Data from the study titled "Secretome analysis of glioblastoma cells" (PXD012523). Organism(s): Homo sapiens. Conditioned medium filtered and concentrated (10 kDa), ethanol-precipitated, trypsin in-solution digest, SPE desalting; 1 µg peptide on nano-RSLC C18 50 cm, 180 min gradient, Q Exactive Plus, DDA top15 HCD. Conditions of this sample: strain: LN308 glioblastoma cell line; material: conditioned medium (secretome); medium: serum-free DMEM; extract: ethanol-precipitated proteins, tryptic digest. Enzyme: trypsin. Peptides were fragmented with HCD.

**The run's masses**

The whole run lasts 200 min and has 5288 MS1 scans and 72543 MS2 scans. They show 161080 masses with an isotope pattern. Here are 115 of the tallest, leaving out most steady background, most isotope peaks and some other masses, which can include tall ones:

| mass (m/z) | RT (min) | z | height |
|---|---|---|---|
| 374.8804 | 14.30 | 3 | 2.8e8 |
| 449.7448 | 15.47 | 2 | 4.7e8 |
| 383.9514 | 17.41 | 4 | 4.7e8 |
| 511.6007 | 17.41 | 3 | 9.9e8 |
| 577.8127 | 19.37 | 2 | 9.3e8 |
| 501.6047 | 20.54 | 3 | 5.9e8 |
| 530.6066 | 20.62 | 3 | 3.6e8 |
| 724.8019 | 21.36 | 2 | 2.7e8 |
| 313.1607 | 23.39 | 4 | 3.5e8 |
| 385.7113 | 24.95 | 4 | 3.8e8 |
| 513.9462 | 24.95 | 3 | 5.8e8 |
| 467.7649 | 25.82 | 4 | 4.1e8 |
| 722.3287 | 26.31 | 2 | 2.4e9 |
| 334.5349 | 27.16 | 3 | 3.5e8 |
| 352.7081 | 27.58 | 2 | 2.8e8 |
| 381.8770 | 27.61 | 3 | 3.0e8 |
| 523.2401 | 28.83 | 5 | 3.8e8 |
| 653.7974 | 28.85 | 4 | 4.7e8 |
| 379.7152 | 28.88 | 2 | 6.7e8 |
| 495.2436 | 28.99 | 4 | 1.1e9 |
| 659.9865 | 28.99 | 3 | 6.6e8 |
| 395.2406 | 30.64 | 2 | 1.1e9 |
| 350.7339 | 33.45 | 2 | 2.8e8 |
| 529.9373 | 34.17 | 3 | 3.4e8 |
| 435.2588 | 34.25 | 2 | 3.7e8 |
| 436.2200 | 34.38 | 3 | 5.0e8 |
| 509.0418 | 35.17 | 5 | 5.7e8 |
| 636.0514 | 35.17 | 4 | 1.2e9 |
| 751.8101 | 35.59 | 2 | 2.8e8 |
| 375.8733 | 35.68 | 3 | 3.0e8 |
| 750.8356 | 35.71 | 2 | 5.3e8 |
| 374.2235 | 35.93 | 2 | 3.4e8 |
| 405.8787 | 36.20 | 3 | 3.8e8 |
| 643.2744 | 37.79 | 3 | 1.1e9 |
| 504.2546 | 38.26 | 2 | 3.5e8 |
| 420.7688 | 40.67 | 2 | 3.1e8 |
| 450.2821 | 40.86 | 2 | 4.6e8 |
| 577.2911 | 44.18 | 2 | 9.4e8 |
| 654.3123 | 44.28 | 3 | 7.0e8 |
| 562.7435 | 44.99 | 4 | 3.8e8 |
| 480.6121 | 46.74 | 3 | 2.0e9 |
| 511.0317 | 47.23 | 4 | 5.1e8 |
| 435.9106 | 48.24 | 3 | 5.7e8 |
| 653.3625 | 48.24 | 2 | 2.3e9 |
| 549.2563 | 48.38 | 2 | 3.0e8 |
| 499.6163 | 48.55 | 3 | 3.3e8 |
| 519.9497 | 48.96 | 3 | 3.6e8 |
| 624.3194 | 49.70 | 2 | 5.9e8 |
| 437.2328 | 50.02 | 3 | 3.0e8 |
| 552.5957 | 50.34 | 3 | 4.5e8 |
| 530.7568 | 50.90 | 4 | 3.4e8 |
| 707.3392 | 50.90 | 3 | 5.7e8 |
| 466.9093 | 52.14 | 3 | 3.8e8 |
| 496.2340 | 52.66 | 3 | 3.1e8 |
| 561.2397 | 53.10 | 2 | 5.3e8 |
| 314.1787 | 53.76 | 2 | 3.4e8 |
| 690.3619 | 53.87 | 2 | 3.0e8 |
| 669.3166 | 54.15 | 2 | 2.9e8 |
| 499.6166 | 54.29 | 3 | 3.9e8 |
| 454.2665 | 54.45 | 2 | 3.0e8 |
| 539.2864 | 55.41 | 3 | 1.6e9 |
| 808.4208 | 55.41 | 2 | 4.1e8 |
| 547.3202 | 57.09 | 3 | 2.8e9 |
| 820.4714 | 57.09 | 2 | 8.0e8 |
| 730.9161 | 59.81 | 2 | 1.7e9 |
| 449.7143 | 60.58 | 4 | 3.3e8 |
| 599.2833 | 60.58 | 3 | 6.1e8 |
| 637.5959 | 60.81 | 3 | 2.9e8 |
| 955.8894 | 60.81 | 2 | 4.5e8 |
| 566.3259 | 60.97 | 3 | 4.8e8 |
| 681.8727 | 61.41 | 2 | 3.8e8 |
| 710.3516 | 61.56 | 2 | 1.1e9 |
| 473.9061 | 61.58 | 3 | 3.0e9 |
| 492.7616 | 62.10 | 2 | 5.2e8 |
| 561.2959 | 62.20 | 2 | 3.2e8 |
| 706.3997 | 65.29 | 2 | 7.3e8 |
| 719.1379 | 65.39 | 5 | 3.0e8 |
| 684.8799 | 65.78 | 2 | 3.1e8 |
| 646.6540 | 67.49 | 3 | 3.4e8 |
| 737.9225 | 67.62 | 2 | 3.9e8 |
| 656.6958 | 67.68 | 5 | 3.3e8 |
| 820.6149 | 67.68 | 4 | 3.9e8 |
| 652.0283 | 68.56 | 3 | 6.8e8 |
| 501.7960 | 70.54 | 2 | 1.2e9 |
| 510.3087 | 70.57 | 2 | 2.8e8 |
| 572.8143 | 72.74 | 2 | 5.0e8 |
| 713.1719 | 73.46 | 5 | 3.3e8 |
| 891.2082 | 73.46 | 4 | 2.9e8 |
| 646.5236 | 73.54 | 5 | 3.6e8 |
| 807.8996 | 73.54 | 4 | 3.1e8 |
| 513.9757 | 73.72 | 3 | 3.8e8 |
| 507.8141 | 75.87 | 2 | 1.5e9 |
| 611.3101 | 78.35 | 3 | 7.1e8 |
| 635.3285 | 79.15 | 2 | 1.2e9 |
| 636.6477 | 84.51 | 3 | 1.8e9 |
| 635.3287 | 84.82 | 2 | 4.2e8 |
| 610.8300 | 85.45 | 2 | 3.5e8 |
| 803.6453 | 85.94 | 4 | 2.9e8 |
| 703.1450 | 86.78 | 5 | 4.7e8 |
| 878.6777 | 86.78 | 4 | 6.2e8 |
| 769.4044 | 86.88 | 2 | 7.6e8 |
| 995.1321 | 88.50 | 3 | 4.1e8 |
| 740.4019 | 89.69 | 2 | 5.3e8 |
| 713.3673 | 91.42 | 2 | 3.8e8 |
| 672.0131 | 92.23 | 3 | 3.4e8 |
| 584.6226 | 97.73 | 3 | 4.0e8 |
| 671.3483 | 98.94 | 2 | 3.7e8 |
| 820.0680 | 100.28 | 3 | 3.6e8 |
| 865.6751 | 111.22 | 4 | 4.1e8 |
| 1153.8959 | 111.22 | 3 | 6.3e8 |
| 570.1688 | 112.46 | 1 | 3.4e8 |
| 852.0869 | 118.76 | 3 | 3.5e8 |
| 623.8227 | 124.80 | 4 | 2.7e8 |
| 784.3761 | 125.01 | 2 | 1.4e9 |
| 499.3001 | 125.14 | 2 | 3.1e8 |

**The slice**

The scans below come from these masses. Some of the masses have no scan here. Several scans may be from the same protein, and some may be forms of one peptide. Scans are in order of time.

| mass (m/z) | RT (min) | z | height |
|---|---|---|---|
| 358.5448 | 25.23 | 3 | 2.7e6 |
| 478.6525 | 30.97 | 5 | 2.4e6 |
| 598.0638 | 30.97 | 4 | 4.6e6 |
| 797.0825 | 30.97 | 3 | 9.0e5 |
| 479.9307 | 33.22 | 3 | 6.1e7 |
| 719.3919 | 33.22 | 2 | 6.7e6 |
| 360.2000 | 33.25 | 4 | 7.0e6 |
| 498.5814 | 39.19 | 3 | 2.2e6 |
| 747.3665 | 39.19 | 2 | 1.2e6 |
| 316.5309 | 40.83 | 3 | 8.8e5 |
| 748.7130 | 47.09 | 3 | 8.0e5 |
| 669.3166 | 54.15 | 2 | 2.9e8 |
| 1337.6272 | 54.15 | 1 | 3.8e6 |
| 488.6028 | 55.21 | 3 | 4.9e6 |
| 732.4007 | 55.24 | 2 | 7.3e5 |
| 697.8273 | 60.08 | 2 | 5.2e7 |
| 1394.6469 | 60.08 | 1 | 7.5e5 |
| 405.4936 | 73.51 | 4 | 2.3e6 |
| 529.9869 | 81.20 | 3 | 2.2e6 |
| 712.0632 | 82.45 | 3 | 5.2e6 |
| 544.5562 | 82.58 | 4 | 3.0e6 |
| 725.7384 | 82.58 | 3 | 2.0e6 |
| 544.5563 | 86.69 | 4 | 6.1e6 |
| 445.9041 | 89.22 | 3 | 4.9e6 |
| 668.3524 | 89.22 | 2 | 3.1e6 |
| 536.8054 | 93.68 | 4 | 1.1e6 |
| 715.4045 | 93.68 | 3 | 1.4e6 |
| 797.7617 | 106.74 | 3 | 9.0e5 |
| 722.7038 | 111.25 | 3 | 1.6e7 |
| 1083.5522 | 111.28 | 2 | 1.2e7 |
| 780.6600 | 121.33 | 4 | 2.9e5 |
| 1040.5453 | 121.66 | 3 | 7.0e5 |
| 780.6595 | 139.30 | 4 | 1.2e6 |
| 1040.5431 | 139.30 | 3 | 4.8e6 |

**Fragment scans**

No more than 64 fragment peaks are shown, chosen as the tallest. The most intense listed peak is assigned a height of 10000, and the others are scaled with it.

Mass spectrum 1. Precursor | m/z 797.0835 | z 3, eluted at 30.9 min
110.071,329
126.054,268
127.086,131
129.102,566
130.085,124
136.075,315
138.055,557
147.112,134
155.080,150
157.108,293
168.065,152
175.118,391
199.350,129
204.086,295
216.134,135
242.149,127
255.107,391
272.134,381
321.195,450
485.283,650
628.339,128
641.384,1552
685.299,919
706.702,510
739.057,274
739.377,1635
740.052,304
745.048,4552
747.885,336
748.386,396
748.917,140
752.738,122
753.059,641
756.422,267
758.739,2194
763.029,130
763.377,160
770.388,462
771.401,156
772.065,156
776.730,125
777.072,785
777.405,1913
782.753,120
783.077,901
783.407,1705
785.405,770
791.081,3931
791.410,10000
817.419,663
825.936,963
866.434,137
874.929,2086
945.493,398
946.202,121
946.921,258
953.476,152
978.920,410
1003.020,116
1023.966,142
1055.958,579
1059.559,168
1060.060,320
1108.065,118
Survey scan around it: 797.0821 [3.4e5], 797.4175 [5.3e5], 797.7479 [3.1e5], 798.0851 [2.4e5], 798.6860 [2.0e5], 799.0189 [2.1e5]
Candidate: DRLPQEPGREQVVEDRPVGGR
Match confidence: probable
Peak labels: 175.118 [y1 +R]; 485.283 [y5]; 641.384 [y6 +R]; 321.195 [y6++]; 756.422 [y7 +D]; 777.405 [y14++]; 825.936 [y15++ +P]; 1003.020 [y18++ +PQE]; 1059.559 [y19++ +L]; 706.702 [y19+++]; 758.739 [y20+++ +R]; 272.134 [b2 +DR]; 739.377 [b6]; 817.419 [b14++]; 874.929 [b15++ +D]; 1108.065 [b20++]; 157.108 [y1-H2O]; 945.493 [y17-H2O++]; 255.107 [b2-NH3]; 791.081 [precursor-H2O+++]; 791.410 [precursor-NH3+++]; 127.086 [internal-PG-CO]; 155.080 [internal-PG]; 1060.060 [y19++ M+1]

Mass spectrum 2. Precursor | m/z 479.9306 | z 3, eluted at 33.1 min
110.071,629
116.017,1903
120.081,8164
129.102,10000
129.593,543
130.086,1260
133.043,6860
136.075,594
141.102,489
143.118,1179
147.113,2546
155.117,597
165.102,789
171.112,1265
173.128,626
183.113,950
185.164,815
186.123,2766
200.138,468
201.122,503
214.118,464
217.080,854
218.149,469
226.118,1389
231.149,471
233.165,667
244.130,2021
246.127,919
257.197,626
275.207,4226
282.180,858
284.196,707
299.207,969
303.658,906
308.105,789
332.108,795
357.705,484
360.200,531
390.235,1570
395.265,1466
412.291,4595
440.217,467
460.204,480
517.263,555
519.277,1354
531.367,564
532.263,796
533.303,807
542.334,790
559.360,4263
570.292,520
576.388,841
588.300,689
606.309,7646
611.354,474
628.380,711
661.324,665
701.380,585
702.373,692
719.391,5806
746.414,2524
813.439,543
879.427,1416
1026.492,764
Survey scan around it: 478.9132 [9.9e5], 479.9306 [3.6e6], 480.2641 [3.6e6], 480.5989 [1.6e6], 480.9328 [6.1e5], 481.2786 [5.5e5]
Candidate: KAVLFC[+57.0215]LSEDKK
Match confidence: secure
Peak labels: 147.113 [y1 +K]; 275.207 [y2 +K]; 390.235 [y3 +D]; 519.277 [y4 +E]; 606.309 [y5 +S]; 303.658 [y5++]; 879.427 [y7 +C[+57.0215]L]; 440.217 [y7++]; 1026.492 [y8 +F]; 570.292 [y9++ +L]; 200.138 [b2 +KA]; 299.207 [b3 +V]; 412.291 [b4 +L]; 559.360 [b5 +F]; 719.391 [b6 +C[+57.0215]]; 360.200 [b6++]; 129.102 [y1-H2O]; 130.086 [y1-NH3]; 257.197 [y2-H2O]; 129.593 [y2-NH3++]; 588.300 [y5-H2O]; 183.113 [b2-NH3]; 282.180 [b3-NH3]; 141.102 [b3-H2O++]; 395.265 [b4-NH3]; 542.334 [b5-NH3]; 701.380 [b6-H2O]; 531.367 [a5]; 143.118 [internal-AV-CO]; 171.112 [internal-AV]; 173.128 [internal-LS-CO]; 201.122 [internal-LS]; 217.080 [internal-SE]; 244.130 [internal-DK]; 284.196 [internal-AVL]; 308.105 [internal-FC[+57.0215]]; 332.108 [internal-SED]; 460.204 [internal-SEDK]; 120.081 [Imm-F]; 133.043 [Imm-C(cam)]

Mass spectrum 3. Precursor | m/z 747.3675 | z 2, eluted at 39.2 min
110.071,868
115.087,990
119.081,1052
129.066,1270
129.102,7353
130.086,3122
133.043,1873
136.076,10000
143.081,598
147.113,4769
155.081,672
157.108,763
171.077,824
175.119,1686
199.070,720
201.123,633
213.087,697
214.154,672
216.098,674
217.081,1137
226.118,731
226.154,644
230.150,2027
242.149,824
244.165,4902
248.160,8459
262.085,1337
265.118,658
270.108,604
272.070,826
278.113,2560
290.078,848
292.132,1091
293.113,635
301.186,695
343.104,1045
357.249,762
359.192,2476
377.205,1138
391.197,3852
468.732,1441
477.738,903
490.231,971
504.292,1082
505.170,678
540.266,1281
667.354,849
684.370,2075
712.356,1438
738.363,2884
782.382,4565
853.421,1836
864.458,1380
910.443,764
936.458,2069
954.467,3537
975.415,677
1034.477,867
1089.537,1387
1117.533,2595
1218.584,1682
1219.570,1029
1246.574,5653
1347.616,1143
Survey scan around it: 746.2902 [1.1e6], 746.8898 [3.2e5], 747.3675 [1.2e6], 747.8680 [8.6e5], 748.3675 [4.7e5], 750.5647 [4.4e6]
Candidate: RYALYDATYETK
Match confidence: secure
Peak labels: 147.113 [y1 +K]; 248.160 [y2 +T]; 377.205 [y3 +E]; 540.266 [y4 +Y]; 712.356 [y6 +AT]; 504.292 [b4]; 667.354 [b5 +Y]; 782.382 [b6 +D]; 853.421 [b7 +A]; 954.467 [b8 +T]; 477.738 [b8++]; 1117.533 [b9 +Y]; 1246.574 [b10 +E]; 1347.616 [b11 +T]; 129.102 [y1-H2O]; 130.086 [y1-NH3]; 230.150 [y2-H2O]; 359.192 [y3-H2O]; 936.458 [b8-H2O]; 468.732 [b8-H2O++]; 1089.537 [a9]; 1218.584 [a10]; 738.363 [precursor-H2O++]; 265.118 [internal-TY]; 293.113 [internal-YE]; 136.076 [Imm-Y]

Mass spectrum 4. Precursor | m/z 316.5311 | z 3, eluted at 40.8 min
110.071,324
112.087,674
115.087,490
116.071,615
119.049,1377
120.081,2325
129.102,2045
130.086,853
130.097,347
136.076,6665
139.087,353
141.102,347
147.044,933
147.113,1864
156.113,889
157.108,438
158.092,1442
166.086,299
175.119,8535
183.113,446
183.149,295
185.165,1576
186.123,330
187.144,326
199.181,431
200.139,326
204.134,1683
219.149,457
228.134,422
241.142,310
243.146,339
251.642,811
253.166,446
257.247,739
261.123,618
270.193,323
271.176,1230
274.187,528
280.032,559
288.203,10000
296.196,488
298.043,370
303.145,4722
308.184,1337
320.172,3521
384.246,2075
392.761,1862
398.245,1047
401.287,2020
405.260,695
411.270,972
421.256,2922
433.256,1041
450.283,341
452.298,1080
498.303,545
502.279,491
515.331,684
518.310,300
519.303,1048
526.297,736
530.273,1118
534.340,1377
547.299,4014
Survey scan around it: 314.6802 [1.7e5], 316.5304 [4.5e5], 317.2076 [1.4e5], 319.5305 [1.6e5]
Candidate: YRLNILR
Match confidence: secure
Peak labels: 175.119 [y1 +R]; 288.203 [y2 +L]; 401.287 [y3 +I]; 515.331 [y4 +N]; 392.761 [y6++ +RL]; 320.172 [b2 +YR]; 433.256 [b3 +L]; 547.299 [b4 +N]; 157.108 [y1-H2O]; 158.092 [y1-NH3]; 270.193 [y2-H2O]; 271.176 [y2-NH3]; 498.303 [y4-NH3]; 384.246 [y6-NH3++]; 303.145 [b2-NH3]; 530.273 [b4-NH3]; 405.260 [a3]; 519.303 [a4]; 200.139 [internal-LN-CO]; 228.134 [internal-LN]; 112.087 [Imm-R-NH3]; 136.076 [Imm-Y]

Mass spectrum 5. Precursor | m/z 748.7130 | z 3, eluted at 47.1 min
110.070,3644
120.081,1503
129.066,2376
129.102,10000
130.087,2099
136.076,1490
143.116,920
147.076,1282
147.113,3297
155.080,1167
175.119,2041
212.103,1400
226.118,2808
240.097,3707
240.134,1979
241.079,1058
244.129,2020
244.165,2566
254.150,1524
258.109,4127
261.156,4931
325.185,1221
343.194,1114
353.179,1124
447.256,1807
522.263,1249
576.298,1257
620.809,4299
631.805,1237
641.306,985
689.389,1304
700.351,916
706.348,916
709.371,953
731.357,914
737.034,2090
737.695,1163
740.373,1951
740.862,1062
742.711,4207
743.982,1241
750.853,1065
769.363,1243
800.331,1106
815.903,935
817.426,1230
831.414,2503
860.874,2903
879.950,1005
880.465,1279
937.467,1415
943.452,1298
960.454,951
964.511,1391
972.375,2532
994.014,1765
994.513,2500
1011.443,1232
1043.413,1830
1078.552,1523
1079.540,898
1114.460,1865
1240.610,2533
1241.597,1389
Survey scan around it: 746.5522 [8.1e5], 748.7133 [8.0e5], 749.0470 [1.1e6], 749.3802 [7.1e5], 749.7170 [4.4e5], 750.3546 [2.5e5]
Candidate: EQLDKIQSSHNFQLESVNK
Match confidence: secure
Peak labels: 147.113 [y1 +K]; 261.156 [y2 +N]; 447.256 [y4 +SV]; 576.298 [y5 +E]; 689.389 [y6 +L]; 964.511 [y8 +FQ]; 1078.552 [y9 +N]; 815.903 [y14++]; 879.950 [y15++ +K]; 937.467 [y16++ +D]; 994.014 [y17++ +L]; 258.109 [b2 +EQ]; 129.102 [y1-H2O]; 130.087 [y1-NH3]; 244.129 [y2-NH3]; 750.853 [y13-NH3++]; 240.097 [b2-H2O]; 241.079 [b2-NH3]; 353.179 [b3-H2O]; 631.805 [b11-H2O++]; 343.194 [a3]; 742.711 [precursor-H2O+++]; 110.070 [Imm-H]; 120.081 [Imm-F]; 994.513 [y17++ M+1]

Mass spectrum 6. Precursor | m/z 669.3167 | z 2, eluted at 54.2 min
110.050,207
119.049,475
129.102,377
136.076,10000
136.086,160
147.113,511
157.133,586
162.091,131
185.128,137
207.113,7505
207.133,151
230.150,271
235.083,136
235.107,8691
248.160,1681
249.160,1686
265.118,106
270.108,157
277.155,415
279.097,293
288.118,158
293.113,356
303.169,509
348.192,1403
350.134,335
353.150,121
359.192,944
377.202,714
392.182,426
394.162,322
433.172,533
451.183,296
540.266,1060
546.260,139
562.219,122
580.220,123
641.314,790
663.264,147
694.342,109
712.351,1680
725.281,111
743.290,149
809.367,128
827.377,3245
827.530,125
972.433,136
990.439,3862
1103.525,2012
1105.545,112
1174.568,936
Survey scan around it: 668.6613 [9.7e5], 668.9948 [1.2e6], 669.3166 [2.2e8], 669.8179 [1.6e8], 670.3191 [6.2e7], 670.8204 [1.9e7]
Against scan 3, the neutral mass is about 156.10 Da lighter. Shared peaks include scan 3's y1, y2, y3, y4 and y6. Shifted by that mass: scan 3's b4 to 348.192 (b3 here).
Candidate: YALYDATYETK
Match confidence: secure
Peak labels: 147.113 [y1 +K]; 248.160 [y2 +T]; 377.202 [y3 +E]; 540.266 [y4 +Y]; 641.314 [y5 +T]; 712.351 [y6 +A]; 827.377 [y7 +D]; 990.439 [y8 +Y]; 1103.525 [y9 +L]; 1174.568 [y10 +A]; 235.107 [b2 +YA]; 348.192 [b3 +L]; 129.102 [y1-H2O]; 230.150 [y2-H2O]; 359.192 [y3-H2O]; 694.342 [y6-H2O]; 809.367 [y7-H2O]; 972.433 [y8-H2O]; 207.113 [a2]; 157.133 [internal-AL-CO]; 185.128 [internal-AL]; 249.160 [internal-LY-CO]; 265.118 [internal-TY]; 270.108 [internal-DAT-H2O]; 277.155 [internal-LY]; 279.097 [internal-YD]; 288.118 [internal-DAT]; 293.113 [internal-YE]; 350.134 [internal-YDA]; 392.182 [internal-LYD]; 394.162 [internal-TYE]; 451.183 [internal-YDAT]; 136.076 [Imm-Y]

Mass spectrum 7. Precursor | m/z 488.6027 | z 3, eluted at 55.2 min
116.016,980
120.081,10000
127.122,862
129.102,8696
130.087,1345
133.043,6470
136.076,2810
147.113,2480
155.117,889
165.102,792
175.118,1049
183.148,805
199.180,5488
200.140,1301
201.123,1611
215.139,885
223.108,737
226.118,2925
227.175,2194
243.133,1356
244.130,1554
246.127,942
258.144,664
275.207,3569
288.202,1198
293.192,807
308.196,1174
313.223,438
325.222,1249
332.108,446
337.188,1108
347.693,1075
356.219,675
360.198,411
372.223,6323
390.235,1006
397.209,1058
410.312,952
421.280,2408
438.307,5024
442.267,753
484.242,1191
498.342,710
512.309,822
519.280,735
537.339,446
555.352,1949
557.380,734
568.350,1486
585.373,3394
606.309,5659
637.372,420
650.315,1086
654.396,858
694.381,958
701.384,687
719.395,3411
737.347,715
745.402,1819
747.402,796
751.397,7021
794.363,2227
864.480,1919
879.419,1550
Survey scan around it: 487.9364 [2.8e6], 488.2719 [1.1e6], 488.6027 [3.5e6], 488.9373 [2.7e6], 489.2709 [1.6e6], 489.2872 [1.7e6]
Compared with scan 2, this peptide measures about 26.02 Da heavier. Recurring here: that scan's y1, y2, y3, y4, y5 and y7. Moved by the same mass: scan 2's b3 to 325.222, b4 to 438.307, b5 to 585.373, b6 to 745.402.
Candidate: [+26.0157]-KAVLFC[+57.0215]LSEDKK
Match confidence: probable
Peak labels: 147.113 [y1 +K]; 275.207 [y2 +K]; 390.235 [y3 +D]; 519.280 [y4 +E]; 606.309 [y5 +S]; 719.395 [y6 +L]; 360.198 [y6++]; 879.419 [y7 +C[+57.0215]]; 155.117 [b1 +[+26.0157]-K]; 325.222 [b3 +AV]; 438.307 [b4 +L]; 585.373 [b5 +F]; 293.192 [b5++]; 745.402 [b6 +C[+57.0215]]; 129.102 [y1-H2O]; 130.087 [y1-NH3]; 372.223 [y3-H2O]; 701.384 [y6-H2O]; 308.196 [b3-NH3]; 421.280 [b4-NH3]; 568.350 [b5-NH3]; 127.122 [a1]; 410.312 [a4]; 557.380 [a5]; 201.123 [internal-LS]; 244.130 [internal-DK]; 332.108 [internal-SED]; 120.081 [Imm-F]; 133.043 [Imm-C(cam)]

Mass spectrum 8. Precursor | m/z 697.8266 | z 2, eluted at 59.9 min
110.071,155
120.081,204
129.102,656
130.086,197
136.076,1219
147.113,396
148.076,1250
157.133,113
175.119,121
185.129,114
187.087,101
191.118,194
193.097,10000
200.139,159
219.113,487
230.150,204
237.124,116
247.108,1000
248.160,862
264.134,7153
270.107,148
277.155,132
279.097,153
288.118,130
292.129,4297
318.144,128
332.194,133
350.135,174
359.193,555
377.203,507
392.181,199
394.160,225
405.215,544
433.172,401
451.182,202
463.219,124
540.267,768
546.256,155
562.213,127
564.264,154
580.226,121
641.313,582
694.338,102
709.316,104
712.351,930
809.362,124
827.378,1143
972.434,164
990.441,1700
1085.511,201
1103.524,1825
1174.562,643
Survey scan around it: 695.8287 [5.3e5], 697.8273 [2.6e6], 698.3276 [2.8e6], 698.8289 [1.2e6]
Against scan 6, the neutral mass is about 57.02 Da heavier. The peaks in common include scan 6's y3, y4, y5, y6, y7, y8, y9 and y10. Moved by the same mass: that scan's b2 to 292.129, b3 to 405.215.
Candidate: [+57.0215]-YALYDATYETK
Match confidence: probable
Peak labels: 147.113 [y1 +K]; 248.160 [y2 +T]; 377.203 [y3 +E]; 540.267 [y4 +Y]; 641.313 [y5 +T]; 712.351 [y6 +A]; 827.378 [y7 +D]; 990.441 [y8 +Y]; 1103.524 [y9 +L]; 1174.562 [y10 +A]; 292.129 [b2 +[+57.0215]-YA]; 405.215 [b3 +L]; 129.102 [y1-H2O]; 130.086 [y1-NH3]; 230.150 [y2-H2O]; 359.193 [y3-H2O]; 694.338 [y6-H2O]; 809.362 [y7-H2O]; 972.434 [y8-H2O]; 1085.511 [y9-H2O]; 193.097 [a1]; 264.134 [a2]; 157.133 [internal-AL-CO]; 185.129 [internal-AL]; 270.107 [internal-DAT-H2O]; 277.155 [internal-LY]; 279.097 [internal-YD]; 288.118 [internal-DAT]; 350.135 [internal-YDA]; 392.181 [internal-LYD]; 394.160 [internal-TYE]; 451.182 [internal-YDAT]; 463.219 [internal-ALYD]; 136.076 [Imm-Y]

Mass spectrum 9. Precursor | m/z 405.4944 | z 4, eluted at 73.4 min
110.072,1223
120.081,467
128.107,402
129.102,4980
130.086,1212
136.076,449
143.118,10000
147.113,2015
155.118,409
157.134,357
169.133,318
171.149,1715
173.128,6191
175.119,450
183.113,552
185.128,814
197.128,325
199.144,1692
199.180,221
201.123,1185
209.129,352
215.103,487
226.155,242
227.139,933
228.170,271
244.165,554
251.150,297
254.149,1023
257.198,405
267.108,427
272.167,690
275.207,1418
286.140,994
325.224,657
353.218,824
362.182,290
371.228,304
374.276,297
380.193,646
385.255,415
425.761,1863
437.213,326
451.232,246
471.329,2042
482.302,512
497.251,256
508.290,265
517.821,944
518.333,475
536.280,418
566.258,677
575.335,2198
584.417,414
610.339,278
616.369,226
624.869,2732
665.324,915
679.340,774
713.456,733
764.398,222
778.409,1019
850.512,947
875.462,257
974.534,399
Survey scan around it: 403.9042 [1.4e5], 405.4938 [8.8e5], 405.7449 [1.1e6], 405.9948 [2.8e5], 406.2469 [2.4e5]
Candidate: [+57.0215]-ITVVDALHEIPVKK
Match confidence: favoured
Peak labels: 147.113 [y1 +K]; 275.207 [y2 +K]; 374.276 [y3 +V]; 471.329 [y4 +P]; 584.417 [y5 +I]; 713.456 [y6 +E]; 850.512 [y7 +H]; 425.761 [y7++]; 482.302 [y8++ +L]; 517.821 [y9++ +A]; 575.335 [y10++ +D]; 624.869 [y11++ +V]; 371.228 [b3 +[+57.0215]-ITV]; 129.102 [y1-H2O]; 130.086 [y1-NH3]; 257.198 [y2-H2O]; 254.149 [b2-H2O]; 353.218 [b3-H2O]; 143.118 [a1]; 244.165 [a2]; 157.134 [internal-AL-CO]; 169.133 [internal-PV-CO]; 171.149 [internal-VV-CO]; 173.128 [internal-TV-CO]; 183.113 [internal-TV-H2O]; 185.128 [internal-AL]; 197.128 [internal-PV]; 199.144 [internal-VV]; 201.123 [internal-TV]; 215.103 [internal-VD]; 228.170 [internal-VK]; 251.150 [internal-LH]; 267.108 [internal-HE]; 286.140 [internal-VDA]; 325.224 [internal-PVK]; 362.182 [internal-LHE-H2O]; 380.193 [internal-LHE]; 437.213 [internal-DALH]; 451.232 [internal-ALHE]; 110.072 [Imm-H]

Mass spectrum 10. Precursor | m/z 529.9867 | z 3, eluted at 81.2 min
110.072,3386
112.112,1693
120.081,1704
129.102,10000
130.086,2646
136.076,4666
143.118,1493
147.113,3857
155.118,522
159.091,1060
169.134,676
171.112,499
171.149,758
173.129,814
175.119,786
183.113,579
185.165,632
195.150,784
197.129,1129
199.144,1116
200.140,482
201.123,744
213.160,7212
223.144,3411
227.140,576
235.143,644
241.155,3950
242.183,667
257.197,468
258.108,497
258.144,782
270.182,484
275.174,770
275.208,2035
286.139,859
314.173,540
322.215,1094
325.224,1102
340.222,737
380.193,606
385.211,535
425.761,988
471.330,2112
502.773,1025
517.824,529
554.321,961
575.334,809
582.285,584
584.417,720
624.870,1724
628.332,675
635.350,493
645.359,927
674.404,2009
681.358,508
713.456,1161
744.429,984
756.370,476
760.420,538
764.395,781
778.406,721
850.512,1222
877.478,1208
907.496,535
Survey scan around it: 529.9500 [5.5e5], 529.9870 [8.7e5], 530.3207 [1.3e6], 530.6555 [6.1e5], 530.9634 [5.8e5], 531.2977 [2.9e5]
Candidate: [+26.0157]-ITVVDALHEIPVKK
Match confidence: favoured
Peak labels: 147.113 [y1 +K]; 275.208 [y2 +K]; 471.330 [y4 +PV]; 584.417 [y5 +I]; 713.456 [y6 +E]; 850.512 [y7 +H]; 425.761 [y7++]; 517.824 [y9++ +AL]; 575.334 [y10++ +D]; 624.870 [y11++ +V]; 674.404 [y12++ +V]; 241.155 [b2 +[+26.0157]-IT]; 340.222 [b3 +V]; 554.321 [b5 +VD]; 502.773 [b9++]; 129.102 [y1-H2O]; 130.086 [y1-NH3]; 257.197 [y2-H2O]; 223.144 [b2-H2O]; 322.215 [b3-H2O]; 112.112 [a1]; 213.160 [a2]; 169.134 [internal-PV-CO]; 171.149 [internal-VV-CO]; 173.129 [internal-TV-CO]; 183.113 [internal-TV-H2O]; 197.129 [internal-PV]; 199.144 [internal-VV]; 201.123 [internal-TV]; 286.139 [internal-VDA]; 314.173 [internal-VVD]; 325.224 [internal-PVK]; 380.193 [internal-LHE]; 385.211 [internal-VVDA]; 110.072 [Imm-H]

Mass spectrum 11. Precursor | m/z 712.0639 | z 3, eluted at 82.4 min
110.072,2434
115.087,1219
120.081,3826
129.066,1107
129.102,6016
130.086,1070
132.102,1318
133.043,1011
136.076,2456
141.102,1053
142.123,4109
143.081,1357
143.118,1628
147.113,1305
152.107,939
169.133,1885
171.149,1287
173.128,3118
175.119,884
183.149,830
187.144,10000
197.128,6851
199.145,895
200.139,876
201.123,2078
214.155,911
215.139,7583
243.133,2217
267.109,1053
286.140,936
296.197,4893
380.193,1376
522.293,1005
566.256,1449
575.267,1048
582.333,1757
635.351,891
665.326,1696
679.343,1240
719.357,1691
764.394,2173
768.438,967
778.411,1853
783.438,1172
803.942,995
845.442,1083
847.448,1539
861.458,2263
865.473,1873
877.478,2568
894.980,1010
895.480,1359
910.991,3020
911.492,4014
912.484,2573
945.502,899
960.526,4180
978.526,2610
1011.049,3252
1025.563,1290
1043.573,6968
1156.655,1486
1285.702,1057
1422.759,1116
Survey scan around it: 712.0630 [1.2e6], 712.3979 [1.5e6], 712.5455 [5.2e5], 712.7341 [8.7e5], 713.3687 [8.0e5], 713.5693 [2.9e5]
Candidate: no confident match

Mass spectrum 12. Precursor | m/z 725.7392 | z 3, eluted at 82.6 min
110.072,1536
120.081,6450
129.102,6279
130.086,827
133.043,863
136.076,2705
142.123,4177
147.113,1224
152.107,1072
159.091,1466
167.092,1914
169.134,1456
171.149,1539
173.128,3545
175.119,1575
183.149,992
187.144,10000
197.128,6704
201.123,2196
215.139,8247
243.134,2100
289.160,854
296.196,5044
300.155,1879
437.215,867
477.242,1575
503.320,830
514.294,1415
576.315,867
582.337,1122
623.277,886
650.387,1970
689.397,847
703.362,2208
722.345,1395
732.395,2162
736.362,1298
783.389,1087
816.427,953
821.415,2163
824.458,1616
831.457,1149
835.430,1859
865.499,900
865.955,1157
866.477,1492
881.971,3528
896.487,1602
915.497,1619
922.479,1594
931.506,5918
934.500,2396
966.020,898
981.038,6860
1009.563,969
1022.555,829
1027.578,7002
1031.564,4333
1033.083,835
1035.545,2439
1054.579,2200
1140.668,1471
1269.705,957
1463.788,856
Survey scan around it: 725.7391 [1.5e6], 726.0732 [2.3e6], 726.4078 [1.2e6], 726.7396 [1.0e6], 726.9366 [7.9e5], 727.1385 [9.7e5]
Candidate: ITVVDALH[+57.0215]EIPVKKGEGAEL
Match confidence: probable
Peak labels: 703.362 [y7]; 831.457 [y8 +K]; 1027.578 [y10 +PV]; 514.294 [y10++]; 1140.668 [y11 +I]; 1269.705 [y12 +E]; 1463.788 [y13 +H[+57.0215]]; 732.395 [y13++]; 824.458 [y15++ +AL]; 881.971 [y16++ +D]; 931.506 [y17++ +V]; 981.038 [y18++ +V]; 1031.564 [y19++ +T]; 215.139 [b2 +IT]; 1035.545 [b9]; 1022.555 [b19++]; 243.134 [y2-H2O]; 1009.563 [y10-H2O]; 197.128 [b2-H2O]; 296.196 [b3-H2O]; 187.144 [a2]; 173.128 [internal-TV-CO]; 201.123 [internal-TV]; 300.155 [internal-DAL]; 437.215 [internal-LH[+57.0215]E]; 110.072 [Imm-H]

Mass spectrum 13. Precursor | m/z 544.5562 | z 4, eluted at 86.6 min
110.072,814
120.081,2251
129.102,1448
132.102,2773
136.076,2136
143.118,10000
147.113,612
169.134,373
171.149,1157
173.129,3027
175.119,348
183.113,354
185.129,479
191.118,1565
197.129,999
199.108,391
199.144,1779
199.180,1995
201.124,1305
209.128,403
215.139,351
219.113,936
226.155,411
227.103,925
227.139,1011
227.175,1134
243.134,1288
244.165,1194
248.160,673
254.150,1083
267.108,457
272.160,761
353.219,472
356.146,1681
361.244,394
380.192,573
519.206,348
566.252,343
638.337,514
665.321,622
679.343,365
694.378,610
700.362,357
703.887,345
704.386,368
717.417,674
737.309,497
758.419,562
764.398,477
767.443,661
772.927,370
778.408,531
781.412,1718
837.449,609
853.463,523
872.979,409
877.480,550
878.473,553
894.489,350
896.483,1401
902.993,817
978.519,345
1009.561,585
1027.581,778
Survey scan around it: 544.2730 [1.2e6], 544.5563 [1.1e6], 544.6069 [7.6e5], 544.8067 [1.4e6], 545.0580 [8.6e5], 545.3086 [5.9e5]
Candidate: [+57.0215]-ITVVDALHEIPVKKGEGAEL
Match confidence: outside chance
Peak labels: 132.102 [y1 +L]; 1027.581 [y10]; 703.887 [y13++ +HEI]; 853.463 [y16++ +DAL]; 902.993 [y17++ +V]; 272.160 [b2 +[+57.0215]-IT]; 243.134 [y2-H2O]; 1009.561 [y10-H2O]; 894.489 [y17-NH3++]; 254.150 [b2-H2O]; 353.219 [b3-H2O]; 143.118 [a1]; 244.165 [a2]; 380.192 [internal-LHE]; 110.072 [Imm-H]; 704.386 [y13++ M+1]

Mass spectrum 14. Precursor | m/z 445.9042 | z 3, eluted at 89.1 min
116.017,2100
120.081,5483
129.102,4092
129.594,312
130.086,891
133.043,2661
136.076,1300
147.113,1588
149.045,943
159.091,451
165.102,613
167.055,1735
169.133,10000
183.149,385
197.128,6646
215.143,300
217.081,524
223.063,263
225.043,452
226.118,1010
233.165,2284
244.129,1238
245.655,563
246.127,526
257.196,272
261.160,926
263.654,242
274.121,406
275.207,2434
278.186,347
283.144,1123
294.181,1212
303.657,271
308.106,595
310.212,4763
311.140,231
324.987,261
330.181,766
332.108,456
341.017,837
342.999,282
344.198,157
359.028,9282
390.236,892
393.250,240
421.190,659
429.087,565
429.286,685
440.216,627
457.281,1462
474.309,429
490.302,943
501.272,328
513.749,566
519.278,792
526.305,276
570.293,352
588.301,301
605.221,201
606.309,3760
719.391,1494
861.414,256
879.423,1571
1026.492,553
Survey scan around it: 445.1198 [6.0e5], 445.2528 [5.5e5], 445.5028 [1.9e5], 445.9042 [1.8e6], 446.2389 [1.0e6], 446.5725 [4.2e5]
Compared with scan 7, the neutral mass is about 128.10 Da lighter. Shared peaks include that scan's y1, y2, y3, y4, y5, y6 and y7. Shifted by that mass: that scan's b3 to 197.128 (b2 here), b4 to 310.212 (b3 here), b5 to 457.281 (b4 here).
Candidate: [+26.0157]-AVLFC[+57.0215]LSEDKK
Match confidence: probable
Peak labels: 147.113 [y1 +K]; 275.207 [y2 +K]; 390.236 [y3 +D]; 519.278 [y4 +E]; 606.309 [y5 +S]; 303.657 [y5++]; 719.391 [y6 +L]; 879.423 [y7 +C[+57.0215]]; 440.216 [y7++]; 1026.492 [y8 +F]; 513.749 [y8++]; 570.293 [y9++ +L]; 197.128 [b2 +[+26.0157]-AV]; 310.212 [b3 +L]; 457.281 [b4 +F]; 129.102 [y1-H2O]; 130.086 [y1-NH3]; 257.196 [y2-H2O]; 129.594 [y2-NH3++]; 588.301 [y5-H2O]; 861.414 [y7-H2O]; 169.133 [a2]; 429.286 [a4]; 217.081 [internal-SE]; 233.165 [internal-LF-CO]; 244.129 [internal-DK]; 246.127 [internal-C[+57.0215]L-CO]; 261.160 [internal-LF]; 274.121 [internal-C[+57.0215]L]; 308.106 [internal-FC[+57.0215]]; 332.108 [internal-SED]; 421.190 [internal-LFC[+57.0215]]; 120.081 [Imm-F]; 133.043 [Imm-C(cam)]

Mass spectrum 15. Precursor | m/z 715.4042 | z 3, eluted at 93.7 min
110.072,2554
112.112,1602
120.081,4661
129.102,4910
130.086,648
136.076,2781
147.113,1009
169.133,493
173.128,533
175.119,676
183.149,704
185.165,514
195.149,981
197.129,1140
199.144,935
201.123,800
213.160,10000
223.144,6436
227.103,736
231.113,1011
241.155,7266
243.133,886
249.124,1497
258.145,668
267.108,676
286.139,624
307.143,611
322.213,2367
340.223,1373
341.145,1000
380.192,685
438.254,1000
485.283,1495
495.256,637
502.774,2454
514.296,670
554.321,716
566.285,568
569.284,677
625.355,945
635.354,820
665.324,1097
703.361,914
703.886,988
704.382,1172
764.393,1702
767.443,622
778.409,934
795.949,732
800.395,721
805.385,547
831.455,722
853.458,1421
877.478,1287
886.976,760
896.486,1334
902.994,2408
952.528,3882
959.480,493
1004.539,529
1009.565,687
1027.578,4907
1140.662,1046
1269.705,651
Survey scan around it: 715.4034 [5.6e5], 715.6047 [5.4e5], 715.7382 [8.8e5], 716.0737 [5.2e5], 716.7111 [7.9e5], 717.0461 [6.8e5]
Relative to scan 12, this peptide measures about 31.01 Da lighter. Recurring here: that scan's y7, y8, y10, y10++, y11 and y12. Moved by the same mass: that scan's b9 to 1004.539.
Candidate: [+26.0157]-ITVVDALHEIPVKKGEGAEL
Match confidence: probable
Peak labels: 703.361 [y7]; 831.455 [y8 +K]; 1027.578 [y10 +PV]; 514.296 [y10++]; 1140.662 [y11 +I]; 1269.705 [y12 +E]; 635.354 [y12++]; 703.886 [y13++ +H]; 795.949 [y15++ +AL]; 853.458 [y16++ +D]; 902.994 [y17++ +V]; 952.528 [y18++ +V]; 241.155 [b2 +[+26.0157]-IT]; 340.223 [b3 +V]; 554.321 [b5 +VD]; 625.355 [b6 +A]; 438.254 [b8++ +LH]; 1004.539 [b9 +E]; 502.774 [b9++]; 243.133 [y2-H2O]; 1009.565 [y10-H2O]; 223.144 [b2-H2O]; 322.213 [b3-H2O]; 112.112 [a1]; 213.160 [a2]; 169.133 [internal-PV-CO]; 173.128 [internal-TV-CO]; 197.129 [internal-PV]; 199.144 [internal-VV]; 201.123 [internal-TV]; 267.108 [internal-HE]; 286.139 [internal-VDA]; 380.192 [internal-LHE]; 110.072 [Imm-H]; 704.382 [y13++ M+1]

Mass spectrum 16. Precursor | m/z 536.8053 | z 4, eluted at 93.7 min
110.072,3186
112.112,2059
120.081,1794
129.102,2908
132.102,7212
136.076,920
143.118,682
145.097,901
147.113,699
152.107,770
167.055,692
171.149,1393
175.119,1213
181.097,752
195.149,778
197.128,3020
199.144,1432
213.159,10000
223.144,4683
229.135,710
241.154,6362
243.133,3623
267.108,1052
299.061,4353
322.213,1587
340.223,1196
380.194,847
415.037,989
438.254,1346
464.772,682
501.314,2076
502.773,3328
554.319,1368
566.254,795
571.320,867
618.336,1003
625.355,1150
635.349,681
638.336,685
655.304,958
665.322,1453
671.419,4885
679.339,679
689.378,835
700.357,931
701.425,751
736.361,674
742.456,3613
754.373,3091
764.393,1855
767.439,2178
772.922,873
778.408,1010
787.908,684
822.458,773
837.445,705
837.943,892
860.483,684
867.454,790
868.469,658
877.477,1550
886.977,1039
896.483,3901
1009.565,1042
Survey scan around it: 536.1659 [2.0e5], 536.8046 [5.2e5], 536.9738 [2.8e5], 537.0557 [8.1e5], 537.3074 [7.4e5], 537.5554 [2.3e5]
Candidate: [+26.0157]-ITVVDALHEIPVKKGEGAEL
Match confidence: uncertain
Peak labels: 132.102 [y1 +L]; 241.154 [b2 +[+26.0157]-IT]; 340.223 [b3 +V]; 554.319 [b5 +VD]; 625.355 [b6 +A]; 438.254 [b8++ +LH]; 502.773 [b9++ +E]; 243.133 [y2-H2O]; 1009.565 [y10-H2O]; 223.144 [b2-H2O]; 322.213 [b3-H2O]; 112.112 [a1]; 213.159 [a2]; 171.149 [internal-VV-CO]; 197.128 [internal-PV]; 199.144 [internal-VV]; 267.108 [internal-HE]; 380.194 [internal-LHE]; 110.072 [Imm-H]

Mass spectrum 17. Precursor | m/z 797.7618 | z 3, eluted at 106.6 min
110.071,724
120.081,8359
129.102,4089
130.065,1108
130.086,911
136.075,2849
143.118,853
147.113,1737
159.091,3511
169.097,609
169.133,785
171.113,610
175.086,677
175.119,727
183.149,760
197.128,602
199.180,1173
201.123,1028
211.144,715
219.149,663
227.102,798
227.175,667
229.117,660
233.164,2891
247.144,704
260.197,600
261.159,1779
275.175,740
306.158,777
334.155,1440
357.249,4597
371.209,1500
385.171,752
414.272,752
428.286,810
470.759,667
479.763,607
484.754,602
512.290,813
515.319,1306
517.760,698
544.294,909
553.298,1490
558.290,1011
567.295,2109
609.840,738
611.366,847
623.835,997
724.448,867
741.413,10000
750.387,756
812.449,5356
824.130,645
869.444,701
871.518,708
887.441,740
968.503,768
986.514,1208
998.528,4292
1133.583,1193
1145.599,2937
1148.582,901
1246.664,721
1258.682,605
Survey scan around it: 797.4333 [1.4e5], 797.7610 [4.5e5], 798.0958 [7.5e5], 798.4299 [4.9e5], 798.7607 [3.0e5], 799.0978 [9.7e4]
Candidate: [+57.0215]-ESKKEDLVFIFWAPESAPLK
Match confidence: outside chance
Lower-ranked matches: ESK[+57.0215]KEDLVFIFWAPESAPLK, outside chance; ESKK[+57.0215]EDLVFIFWAPESAPLK, outside chance; E[+57.0215]SKKEDLVFIFWAPESAPLK, outside chance
The site of the modification is ambiguous.
Peak labels (top candidate): 147.113 [y1 +K]; 260.197 [y2 +L]; 357.249 [y3 +P]; 428.286 [y4 +A]; 515.319 [y5 +S]; 741.413 [y7 +PE]; 371.209 [y7++]; 812.449 [y8 +A]; 998.528 [y9 +W]; 1145.599 [y10 +F]; 1258.682 [y11 +I]; 887.441 [b7]; 986.514 [b8 +V]; 1133.583 [b9 +F]; 567.295 [b9++]; 1246.664 [b10 +I]; 623.835 [b10++]; 129.102 [y1-H2O]; 130.086 [y1-NH3]; 385.171 [b3-NH3]; 968.503 [b8-H2O]; 484.754 [b8-H2O++]; 558.290 [b9-H2O++]; 169.097 [internal-AP]; 183.149 [internal-PL-CO]; 201.123 [internal-DL-CO]; 211.144 [internal-PL]; 219.149 [internal-VF-CO]; 227.102 [internal-PE]; 229.117 [internal-DL]; 233.164 [internal-FI-CO]; 247.144 [internal-VF]; 261.159 [internal-FI]; 306.158 [internal-FW-CO]; 334.155 [internal-FW]; 120.081 [Imm-F]; 159.091 [Imm-W]

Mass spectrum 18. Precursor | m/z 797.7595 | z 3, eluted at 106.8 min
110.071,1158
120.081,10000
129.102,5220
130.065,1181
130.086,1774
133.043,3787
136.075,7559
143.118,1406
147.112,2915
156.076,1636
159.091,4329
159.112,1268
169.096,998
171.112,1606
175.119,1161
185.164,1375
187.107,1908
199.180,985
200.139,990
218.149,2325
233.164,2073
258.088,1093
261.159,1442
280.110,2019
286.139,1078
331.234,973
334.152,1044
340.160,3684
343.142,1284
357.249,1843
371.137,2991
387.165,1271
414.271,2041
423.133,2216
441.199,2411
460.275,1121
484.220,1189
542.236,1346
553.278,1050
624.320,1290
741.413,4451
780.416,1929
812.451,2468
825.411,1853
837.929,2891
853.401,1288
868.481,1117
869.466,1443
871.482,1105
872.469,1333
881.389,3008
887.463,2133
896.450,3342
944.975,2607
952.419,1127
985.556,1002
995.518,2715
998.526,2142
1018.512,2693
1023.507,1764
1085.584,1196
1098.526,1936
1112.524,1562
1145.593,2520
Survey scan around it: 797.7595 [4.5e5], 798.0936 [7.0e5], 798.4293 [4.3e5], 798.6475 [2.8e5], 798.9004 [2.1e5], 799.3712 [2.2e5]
Candidate: [+57.0215]-ESKKEDLVFIFWAPESAPLK
Match confidence: outside chance
Lower-ranked matches: ESK[+57.0215]KEDLVFIFWAPESAPLK, outside chance
The site of the modification is ambiguous.
Peak labels (top candidate): 147.112 [y1 +K]; 357.249 [y3 +PL]; 741.413 [y7]; 812.451 [y8 +A]; 998.526 [y9 +W]; 1145.593 [y10 +F]; 129.102 [y1-H2O]; 130.086 [y1-NH3]; 484.220 [internal-WAPE]; 120.081 [Imm-F]; 159.091 [Imm-W]

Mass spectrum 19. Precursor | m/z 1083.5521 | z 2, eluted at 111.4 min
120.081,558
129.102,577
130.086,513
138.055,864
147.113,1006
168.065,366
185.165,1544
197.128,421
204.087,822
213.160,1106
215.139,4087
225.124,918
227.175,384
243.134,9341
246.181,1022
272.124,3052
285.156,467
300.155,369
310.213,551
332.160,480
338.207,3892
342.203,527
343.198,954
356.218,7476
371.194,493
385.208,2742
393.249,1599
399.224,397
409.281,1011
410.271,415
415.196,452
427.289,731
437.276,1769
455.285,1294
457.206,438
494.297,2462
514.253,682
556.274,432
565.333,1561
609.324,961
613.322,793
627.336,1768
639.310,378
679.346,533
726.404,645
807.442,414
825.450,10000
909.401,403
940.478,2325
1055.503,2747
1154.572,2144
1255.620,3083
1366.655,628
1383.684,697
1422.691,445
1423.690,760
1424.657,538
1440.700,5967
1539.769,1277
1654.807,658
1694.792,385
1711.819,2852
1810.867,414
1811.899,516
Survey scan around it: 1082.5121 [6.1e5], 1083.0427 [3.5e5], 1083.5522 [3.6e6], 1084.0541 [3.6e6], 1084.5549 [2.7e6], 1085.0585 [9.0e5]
Candidate: EILVGDVGQTVDDPYATFVK
Match confidence: secure
Peak labels: 147.113 [y1 +K]; 246.181 [y2 +V]; 393.249 [y3 +F]; 494.297 [y4 +T]; 565.333 [y5 +A]; 825.450 [y7 +PY]; 940.478 [y8 +D]; 1055.503 [y9 +D]; 1154.572 [y10 +V]; 1255.620 [y11 +T]; 1383.684 [y12 +Q]; 1440.700 [y13 +G]; 1539.769 [y14 +V]; 1654.807 [y15 +D]; 1711.819 [y16 +G]; 243.134 [b2 +EI]; 356.218 [b3 +L]; 455.285 [b4 +V]; 627.336 [b6 +GD]; 726.404 [b7 +V]; 129.102 [y1-H2O]; 130.086 [y1-NH3]; 807.442 [y7-H2O]; 1366.655 [y12-NH3]; 1422.691 [y13-H2O]; 1694.792 [y16-NH3]; 225.124 [b2-H2O]; 338.207 [b3-H2O]; 437.276 [b4-H2O]; 609.324 [b6-H2O]; 215.139 [a2]; 427.289 [a4]; 185.165 [internal-LV-CO]; 213.160 [internal-LV]; 227.175 [internal-IL]; 272.124 [internal-VGD]; 285.156 [internal-VGQ]; 332.160 [internal-PYA]; 371.194 [internal-VGDV]; 385.208 [internal-LVGD]; 679.346 [internal-PYATFV]; 120.081 [Imm-F]; 1423.690 [y13-H2O M+1]

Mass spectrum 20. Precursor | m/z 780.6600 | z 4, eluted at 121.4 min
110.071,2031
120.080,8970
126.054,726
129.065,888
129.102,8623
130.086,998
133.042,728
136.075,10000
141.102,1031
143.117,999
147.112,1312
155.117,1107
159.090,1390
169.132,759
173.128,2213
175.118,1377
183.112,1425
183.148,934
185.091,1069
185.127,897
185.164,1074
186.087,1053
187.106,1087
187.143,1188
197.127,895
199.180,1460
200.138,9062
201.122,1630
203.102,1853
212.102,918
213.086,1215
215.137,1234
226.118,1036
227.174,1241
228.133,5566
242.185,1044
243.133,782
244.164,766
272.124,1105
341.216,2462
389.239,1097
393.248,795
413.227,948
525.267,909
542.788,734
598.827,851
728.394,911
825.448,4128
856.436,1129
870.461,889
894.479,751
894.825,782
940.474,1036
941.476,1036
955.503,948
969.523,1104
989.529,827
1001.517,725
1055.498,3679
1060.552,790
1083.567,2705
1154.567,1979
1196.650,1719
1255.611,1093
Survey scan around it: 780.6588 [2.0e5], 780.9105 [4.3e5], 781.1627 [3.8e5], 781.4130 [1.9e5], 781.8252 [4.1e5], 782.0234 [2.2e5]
Candidate: NIILEEGK[+57.0215]EILVGDVGQTVDDPYATFVK
Match confidence: outside chance
Lower-ranked matches: NIILEE[+57.0215]GKEILVGDVGQTVDDPYATFVK, outside chance; NIILEEGKE[+57.0215]ILVGDVGQTVDDPYATFVK, outside chance; NIILE[+57.0215]EGKEILVGDVGQTVDDPYATFVK, outside chance
The site of the modification is ambiguous.
Peak labels (top candidate): 147.112 [y1 +K]; 393.248 [y3 +FV]; 197.127 [y3++]; 728.394 [y6 +YAT]; 825.448 [y7 +P]; 413.227 [y7++]; 940.474 [y8 +D]; 1055.498 [y9 +D]; 1154.567 [y10 +V]; 1255.611 [y11 +T]; 228.133 [b2 +NI]; 341.216 [b3 +I]; 1083.567 [b9]; 1196.650 [b10 +I]; 598.827 [b10++]; 129.102 [y1-H2O]; 130.086 [y1-NH3]; 200.138 [a2]; 173.128 [internal-TV-CO]; 183.112 [internal-TV-H2O]; 185.091 [internal-DP-CO]; 186.087 [internal-GQ]; 199.180 [internal-II-CO]; 201.122 [internal-TV]; 213.086 [internal-DP]; 215.137 [internal-LE-CO]; 227.174 [internal-II]; 243.133 [internal-LE]; 272.124 [internal-VGD]; 120.080 [Imm-F]; 136.075 [Imm-Y]; 941.476 [y8 M+1]

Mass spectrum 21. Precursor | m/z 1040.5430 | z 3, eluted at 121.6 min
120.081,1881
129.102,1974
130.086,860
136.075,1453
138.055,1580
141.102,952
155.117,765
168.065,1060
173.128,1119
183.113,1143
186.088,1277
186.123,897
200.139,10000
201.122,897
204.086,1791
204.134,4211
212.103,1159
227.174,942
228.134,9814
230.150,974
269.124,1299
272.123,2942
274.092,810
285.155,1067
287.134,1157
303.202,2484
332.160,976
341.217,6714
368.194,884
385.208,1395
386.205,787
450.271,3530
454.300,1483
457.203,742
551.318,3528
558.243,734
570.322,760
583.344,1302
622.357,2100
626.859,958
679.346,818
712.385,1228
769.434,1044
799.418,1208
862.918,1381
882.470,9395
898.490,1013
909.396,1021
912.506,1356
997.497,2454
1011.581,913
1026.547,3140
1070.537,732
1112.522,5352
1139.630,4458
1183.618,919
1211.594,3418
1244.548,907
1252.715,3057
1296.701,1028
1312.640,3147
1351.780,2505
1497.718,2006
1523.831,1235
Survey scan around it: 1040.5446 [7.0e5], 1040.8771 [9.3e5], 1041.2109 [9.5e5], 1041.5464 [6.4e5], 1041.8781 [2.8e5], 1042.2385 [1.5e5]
Candidate: no reliable match

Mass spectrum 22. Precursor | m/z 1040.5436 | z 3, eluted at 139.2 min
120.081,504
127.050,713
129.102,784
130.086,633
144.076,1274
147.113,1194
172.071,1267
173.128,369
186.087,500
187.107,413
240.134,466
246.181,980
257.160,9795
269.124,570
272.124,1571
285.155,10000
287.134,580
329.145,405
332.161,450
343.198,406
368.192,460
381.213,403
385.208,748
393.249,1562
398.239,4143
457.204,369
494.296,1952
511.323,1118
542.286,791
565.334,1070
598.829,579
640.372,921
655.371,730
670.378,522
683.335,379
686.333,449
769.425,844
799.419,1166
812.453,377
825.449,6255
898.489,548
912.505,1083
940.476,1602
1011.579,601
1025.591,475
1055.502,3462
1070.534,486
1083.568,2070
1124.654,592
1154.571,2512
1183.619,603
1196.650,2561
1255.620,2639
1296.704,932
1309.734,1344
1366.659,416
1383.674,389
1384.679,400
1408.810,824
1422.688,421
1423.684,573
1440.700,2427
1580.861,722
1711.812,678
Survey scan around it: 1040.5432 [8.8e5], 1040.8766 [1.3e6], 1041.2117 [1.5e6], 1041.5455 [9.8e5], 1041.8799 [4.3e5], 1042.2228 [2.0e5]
Compared with scan 19, this peptide measures about 953.52 Da heavier. The peaks in common include scan 19's y7, y8, y9, y10, y11, y12, y13 and y16. Shifted by that mass: scan 19's b2 to 1196.650 (b10 here), b3 to 1309.734 (b11 here), b4 to 1408.810 (b12 here), b6 to 1580.861 (b14 here).
Candidate: [+57.0215]-NIILEEGKEILVGDVGQTVDDPYATFVK
Match confidence: probable
Peak labels: 147.113 [y1 +K]; 246.181 [y2 +V]; 393.249 [y3 +F]; 494.296 [y4 +T]; 565.334 [y5 +A]; 825.449 [y7 +PY]; 940.476 [y8 +D]; 1055.502 [y9 +D]; 1154.571 [y10 +V]; 1255.620 [y11 +T]; 1383.674 [y12 +Q]; 1440.700 [y13 +G]; 1711.812 [y16 +GDV]; 172.071 [b1 +[+57.0215]-N]; 285.155 [b2 +I]; 398.239 [b3 +I]; 511.323 [b4 +L]; 640.372 [b5 +E]; 1083.568 [b9]; 542.286 [b9++]; 1196.650 [b10 +I]; 598.829 [b10++]; 1309.734 [b11 +L]; 655.371 [b11++]; 1408.810 [b12 +V]; 1580.861 [b14 +GD]; 129.102 [y1-H2O]; 130.086 [y1-NH3]; 1366.659 [y12-NH3]; 683.335 [y12-H2O++]; 1422.688 [y13-H2O]; 1423.684 [y13-NH3]; 381.213 [b3-NH3]; 144.076 [a1]; 257.160 [a2]; 186.087 [internal-GQ]; 269.124 [internal-GQT-H2O]; 272.124 [internal-VGD]; 287.134 [internal-GQT]; 329.145 [internal-GDVG]; 332.161 [internal-PYA]; 385.208 [internal-LVGD]; 120.081 [Imm-F]; 1384.679 [y12 M+1]

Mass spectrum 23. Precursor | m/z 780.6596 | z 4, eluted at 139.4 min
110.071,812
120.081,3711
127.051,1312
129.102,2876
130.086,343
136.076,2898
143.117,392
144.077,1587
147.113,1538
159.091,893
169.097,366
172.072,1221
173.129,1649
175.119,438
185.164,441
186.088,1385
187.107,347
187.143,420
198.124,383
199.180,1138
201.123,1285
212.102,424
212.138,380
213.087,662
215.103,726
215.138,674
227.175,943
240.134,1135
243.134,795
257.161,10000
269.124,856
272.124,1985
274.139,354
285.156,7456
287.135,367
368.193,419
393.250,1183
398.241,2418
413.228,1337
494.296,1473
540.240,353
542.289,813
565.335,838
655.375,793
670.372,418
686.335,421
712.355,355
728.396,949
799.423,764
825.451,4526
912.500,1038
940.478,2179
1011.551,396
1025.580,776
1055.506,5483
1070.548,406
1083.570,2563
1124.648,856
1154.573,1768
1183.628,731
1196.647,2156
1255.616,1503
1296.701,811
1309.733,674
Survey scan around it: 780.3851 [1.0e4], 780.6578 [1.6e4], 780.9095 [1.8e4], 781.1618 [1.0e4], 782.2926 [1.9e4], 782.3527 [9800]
The same neutral mass as scan 22, at another charge and at about the same time. Shared peaks include that scan's y3, y4, y5, y7, y8, y9, y10 and y11.
Candidate: [+57.0215]-NIILEEGKEILVGDVGQTVDDPYATFVK
Match confidence: probable
Peak labels: 147.113 [y1 +K]; 393.250 [y3 +FV]; 494.296 [y4 +T]; 565.335 [y5 +A]; 728.396 [y6 +Y]; 825.451 [y7 +P]; 413.228 [y7++]; 940.478 [y8 +D]; 1055.506 [y9 +D]; 1154.573 [y10 +V]; 1255.616 [y11 +T]; 172.072 [b1 +[+57.0215]-N]; 285.156 [b2 +I]; 398.241 [b3 +I]; 1083.570 [b9]; 542.289 [b9++]; 1196.647 [b10 +I]; 1309.733 [b11 +L]; 655.375 [b11++]; 129.102 [y1-H2O]; 130.086 [y1-NH3]; 144.077 [a1]; 257.161 [a2]; 173.129 [internal-TV-CO]; 186.088 [internal-GQ]; 187.107 [internal-DV-CO]; 199.180 [internal-II-CO]; 201.123 [internal-TV]; 213.087 [internal-DP]; 215.103 [internal-DV]; 215.138 [internal-LE-CO]; 227.175 [internal-II]; 243.134 [internal-LE]; 269.124 [internal-GQT-H2O]; 272.124 [internal-VGD]; 287.135 [internal-GQT]; 120.081 [Imm-F]; 136.076 [Imm-Y]

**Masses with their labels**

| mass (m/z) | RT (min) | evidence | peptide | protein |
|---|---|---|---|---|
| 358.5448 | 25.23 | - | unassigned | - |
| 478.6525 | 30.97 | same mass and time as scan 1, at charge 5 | DRLPQEPGREQVVEDRPVGGR | GOLM1 |
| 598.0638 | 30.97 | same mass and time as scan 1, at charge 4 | DRLPQEPGREQVVEDRPVGGR | GOLM1 |
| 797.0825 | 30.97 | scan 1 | DRLPQEPGREQVVEDRPVGGR | GOLM1 |
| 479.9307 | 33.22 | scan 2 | KAVLFC[+57.0215]LSEDKK | CFL1 |
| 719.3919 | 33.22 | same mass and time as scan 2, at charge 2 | KAVLFC[+57.0215]LSEDKK | CFL1 |
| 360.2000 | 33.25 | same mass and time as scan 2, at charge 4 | KAVLFC[+57.0215]LSEDKK | CFL1 |
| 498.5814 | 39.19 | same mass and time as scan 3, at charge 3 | RYALYDATYETK | CFL1 (or a close relative) |
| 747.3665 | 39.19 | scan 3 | RYALYDATYETK | CFL1 (or a close relative) |
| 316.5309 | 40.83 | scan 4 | YRLNILR | RARS1 |
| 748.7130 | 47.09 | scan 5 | EQLDKIQSSHNFQLESVNK | GOLM1 |
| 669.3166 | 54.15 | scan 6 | YALYDATYETK | CFL1 (or a close relative) |
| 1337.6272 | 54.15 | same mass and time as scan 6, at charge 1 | YALYDATYETK | CFL1 (or a close relative) |
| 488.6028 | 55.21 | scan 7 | [+26.0157]-KAVLFC[+57.0215]LSEDKK | CFL1 |
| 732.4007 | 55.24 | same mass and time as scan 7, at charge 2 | [+26.0157]-KAVLFC[+57.0215]LSEDKK | CFL1 |
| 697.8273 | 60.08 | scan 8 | [+57.0215]-YALYDATYETK | CFL1 (or a close relative) |
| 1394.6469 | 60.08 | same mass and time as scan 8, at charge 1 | [+57.0215]-YALYDATYETK | CFL1 (or a close relative) |
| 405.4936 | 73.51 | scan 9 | [+57.0215]-ITVVDALHEIPVKK (uncertain) | IGFBP7, if the peptide is right |
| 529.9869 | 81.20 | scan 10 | [+26.0157]-ITVVDALHEIPVKK (uncertain) | IGFBP7, if the peptide is right |
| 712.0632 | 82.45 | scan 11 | unassigned | - |
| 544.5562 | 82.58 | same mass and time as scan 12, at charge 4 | ITVVDALH[+57.0215]EIPVKKGEGAEL | IGFBP7 |
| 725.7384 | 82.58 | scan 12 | ITVVDALH[+57.0215]EIPVKKGEGAEL | IGFBP7 |
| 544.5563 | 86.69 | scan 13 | [+57.0215]-ITVVDALHEIPVKKGEGAEL (only a guess) | IGFBP7, if the peptide is right |
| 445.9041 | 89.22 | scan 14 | [+26.0157]-AVLFC[+57.0215]LSEDKK | CFL1 |
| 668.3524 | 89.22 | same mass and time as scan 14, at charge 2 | [+26.0157]-AVLFC[+57.0215]LSEDKK | CFL1 |
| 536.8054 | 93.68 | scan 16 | [+26.0157]-ITVVDALHEIPVKKGEGAEL (only a guess) | IGFBP7, if the peptide is right |
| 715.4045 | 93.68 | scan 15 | [+26.0157]-ITVVDALHEIPVKKGEGAEL | IGFBP7 |
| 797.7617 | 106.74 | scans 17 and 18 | [+57.0215]-ESKKEDLVFIFWAPESAPLK (only a guess) | CFL1 (or a close relative), if the peptide is right |
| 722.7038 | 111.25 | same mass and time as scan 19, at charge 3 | EILVGDVGQTVDDPYATFVK | CFL1 |
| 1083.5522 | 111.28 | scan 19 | EILVGDVGQTVDDPYATFVK | CFL1 |
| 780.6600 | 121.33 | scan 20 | NIILEEGK[+57.0215]EILVGDVGQTVDDPYATFVK (only a guess) | CFL1, if the peptide is right |
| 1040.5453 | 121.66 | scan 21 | unassigned | - |
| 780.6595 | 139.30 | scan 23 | [+57.0215]-NIILEEGKEILVGDVGQTVDDPYATFVK | CFL1 |
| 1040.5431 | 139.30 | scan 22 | [+57.0215]-NIILEEGKEILVGDVGQTVDDPYATFVK | CFL1 |

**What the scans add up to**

- Scans 1 and 5: 2 peptides of Golgi membrane protein 1 (GOLM1, Q8NBJ4). These scans cover residues 79-97 and 268-288 of its 401 residues.
- Scans 2, 3, 6, 7, 8, 14, 19, 22 and 23: 6 peptides of Cofilin-1 (CFL1, P23528). These scans cover residues 34-73 and 81-92 of its 166 residues. 2 of the peptides could also come from a close relative. Scans 17, 18 and 20 may belong here too.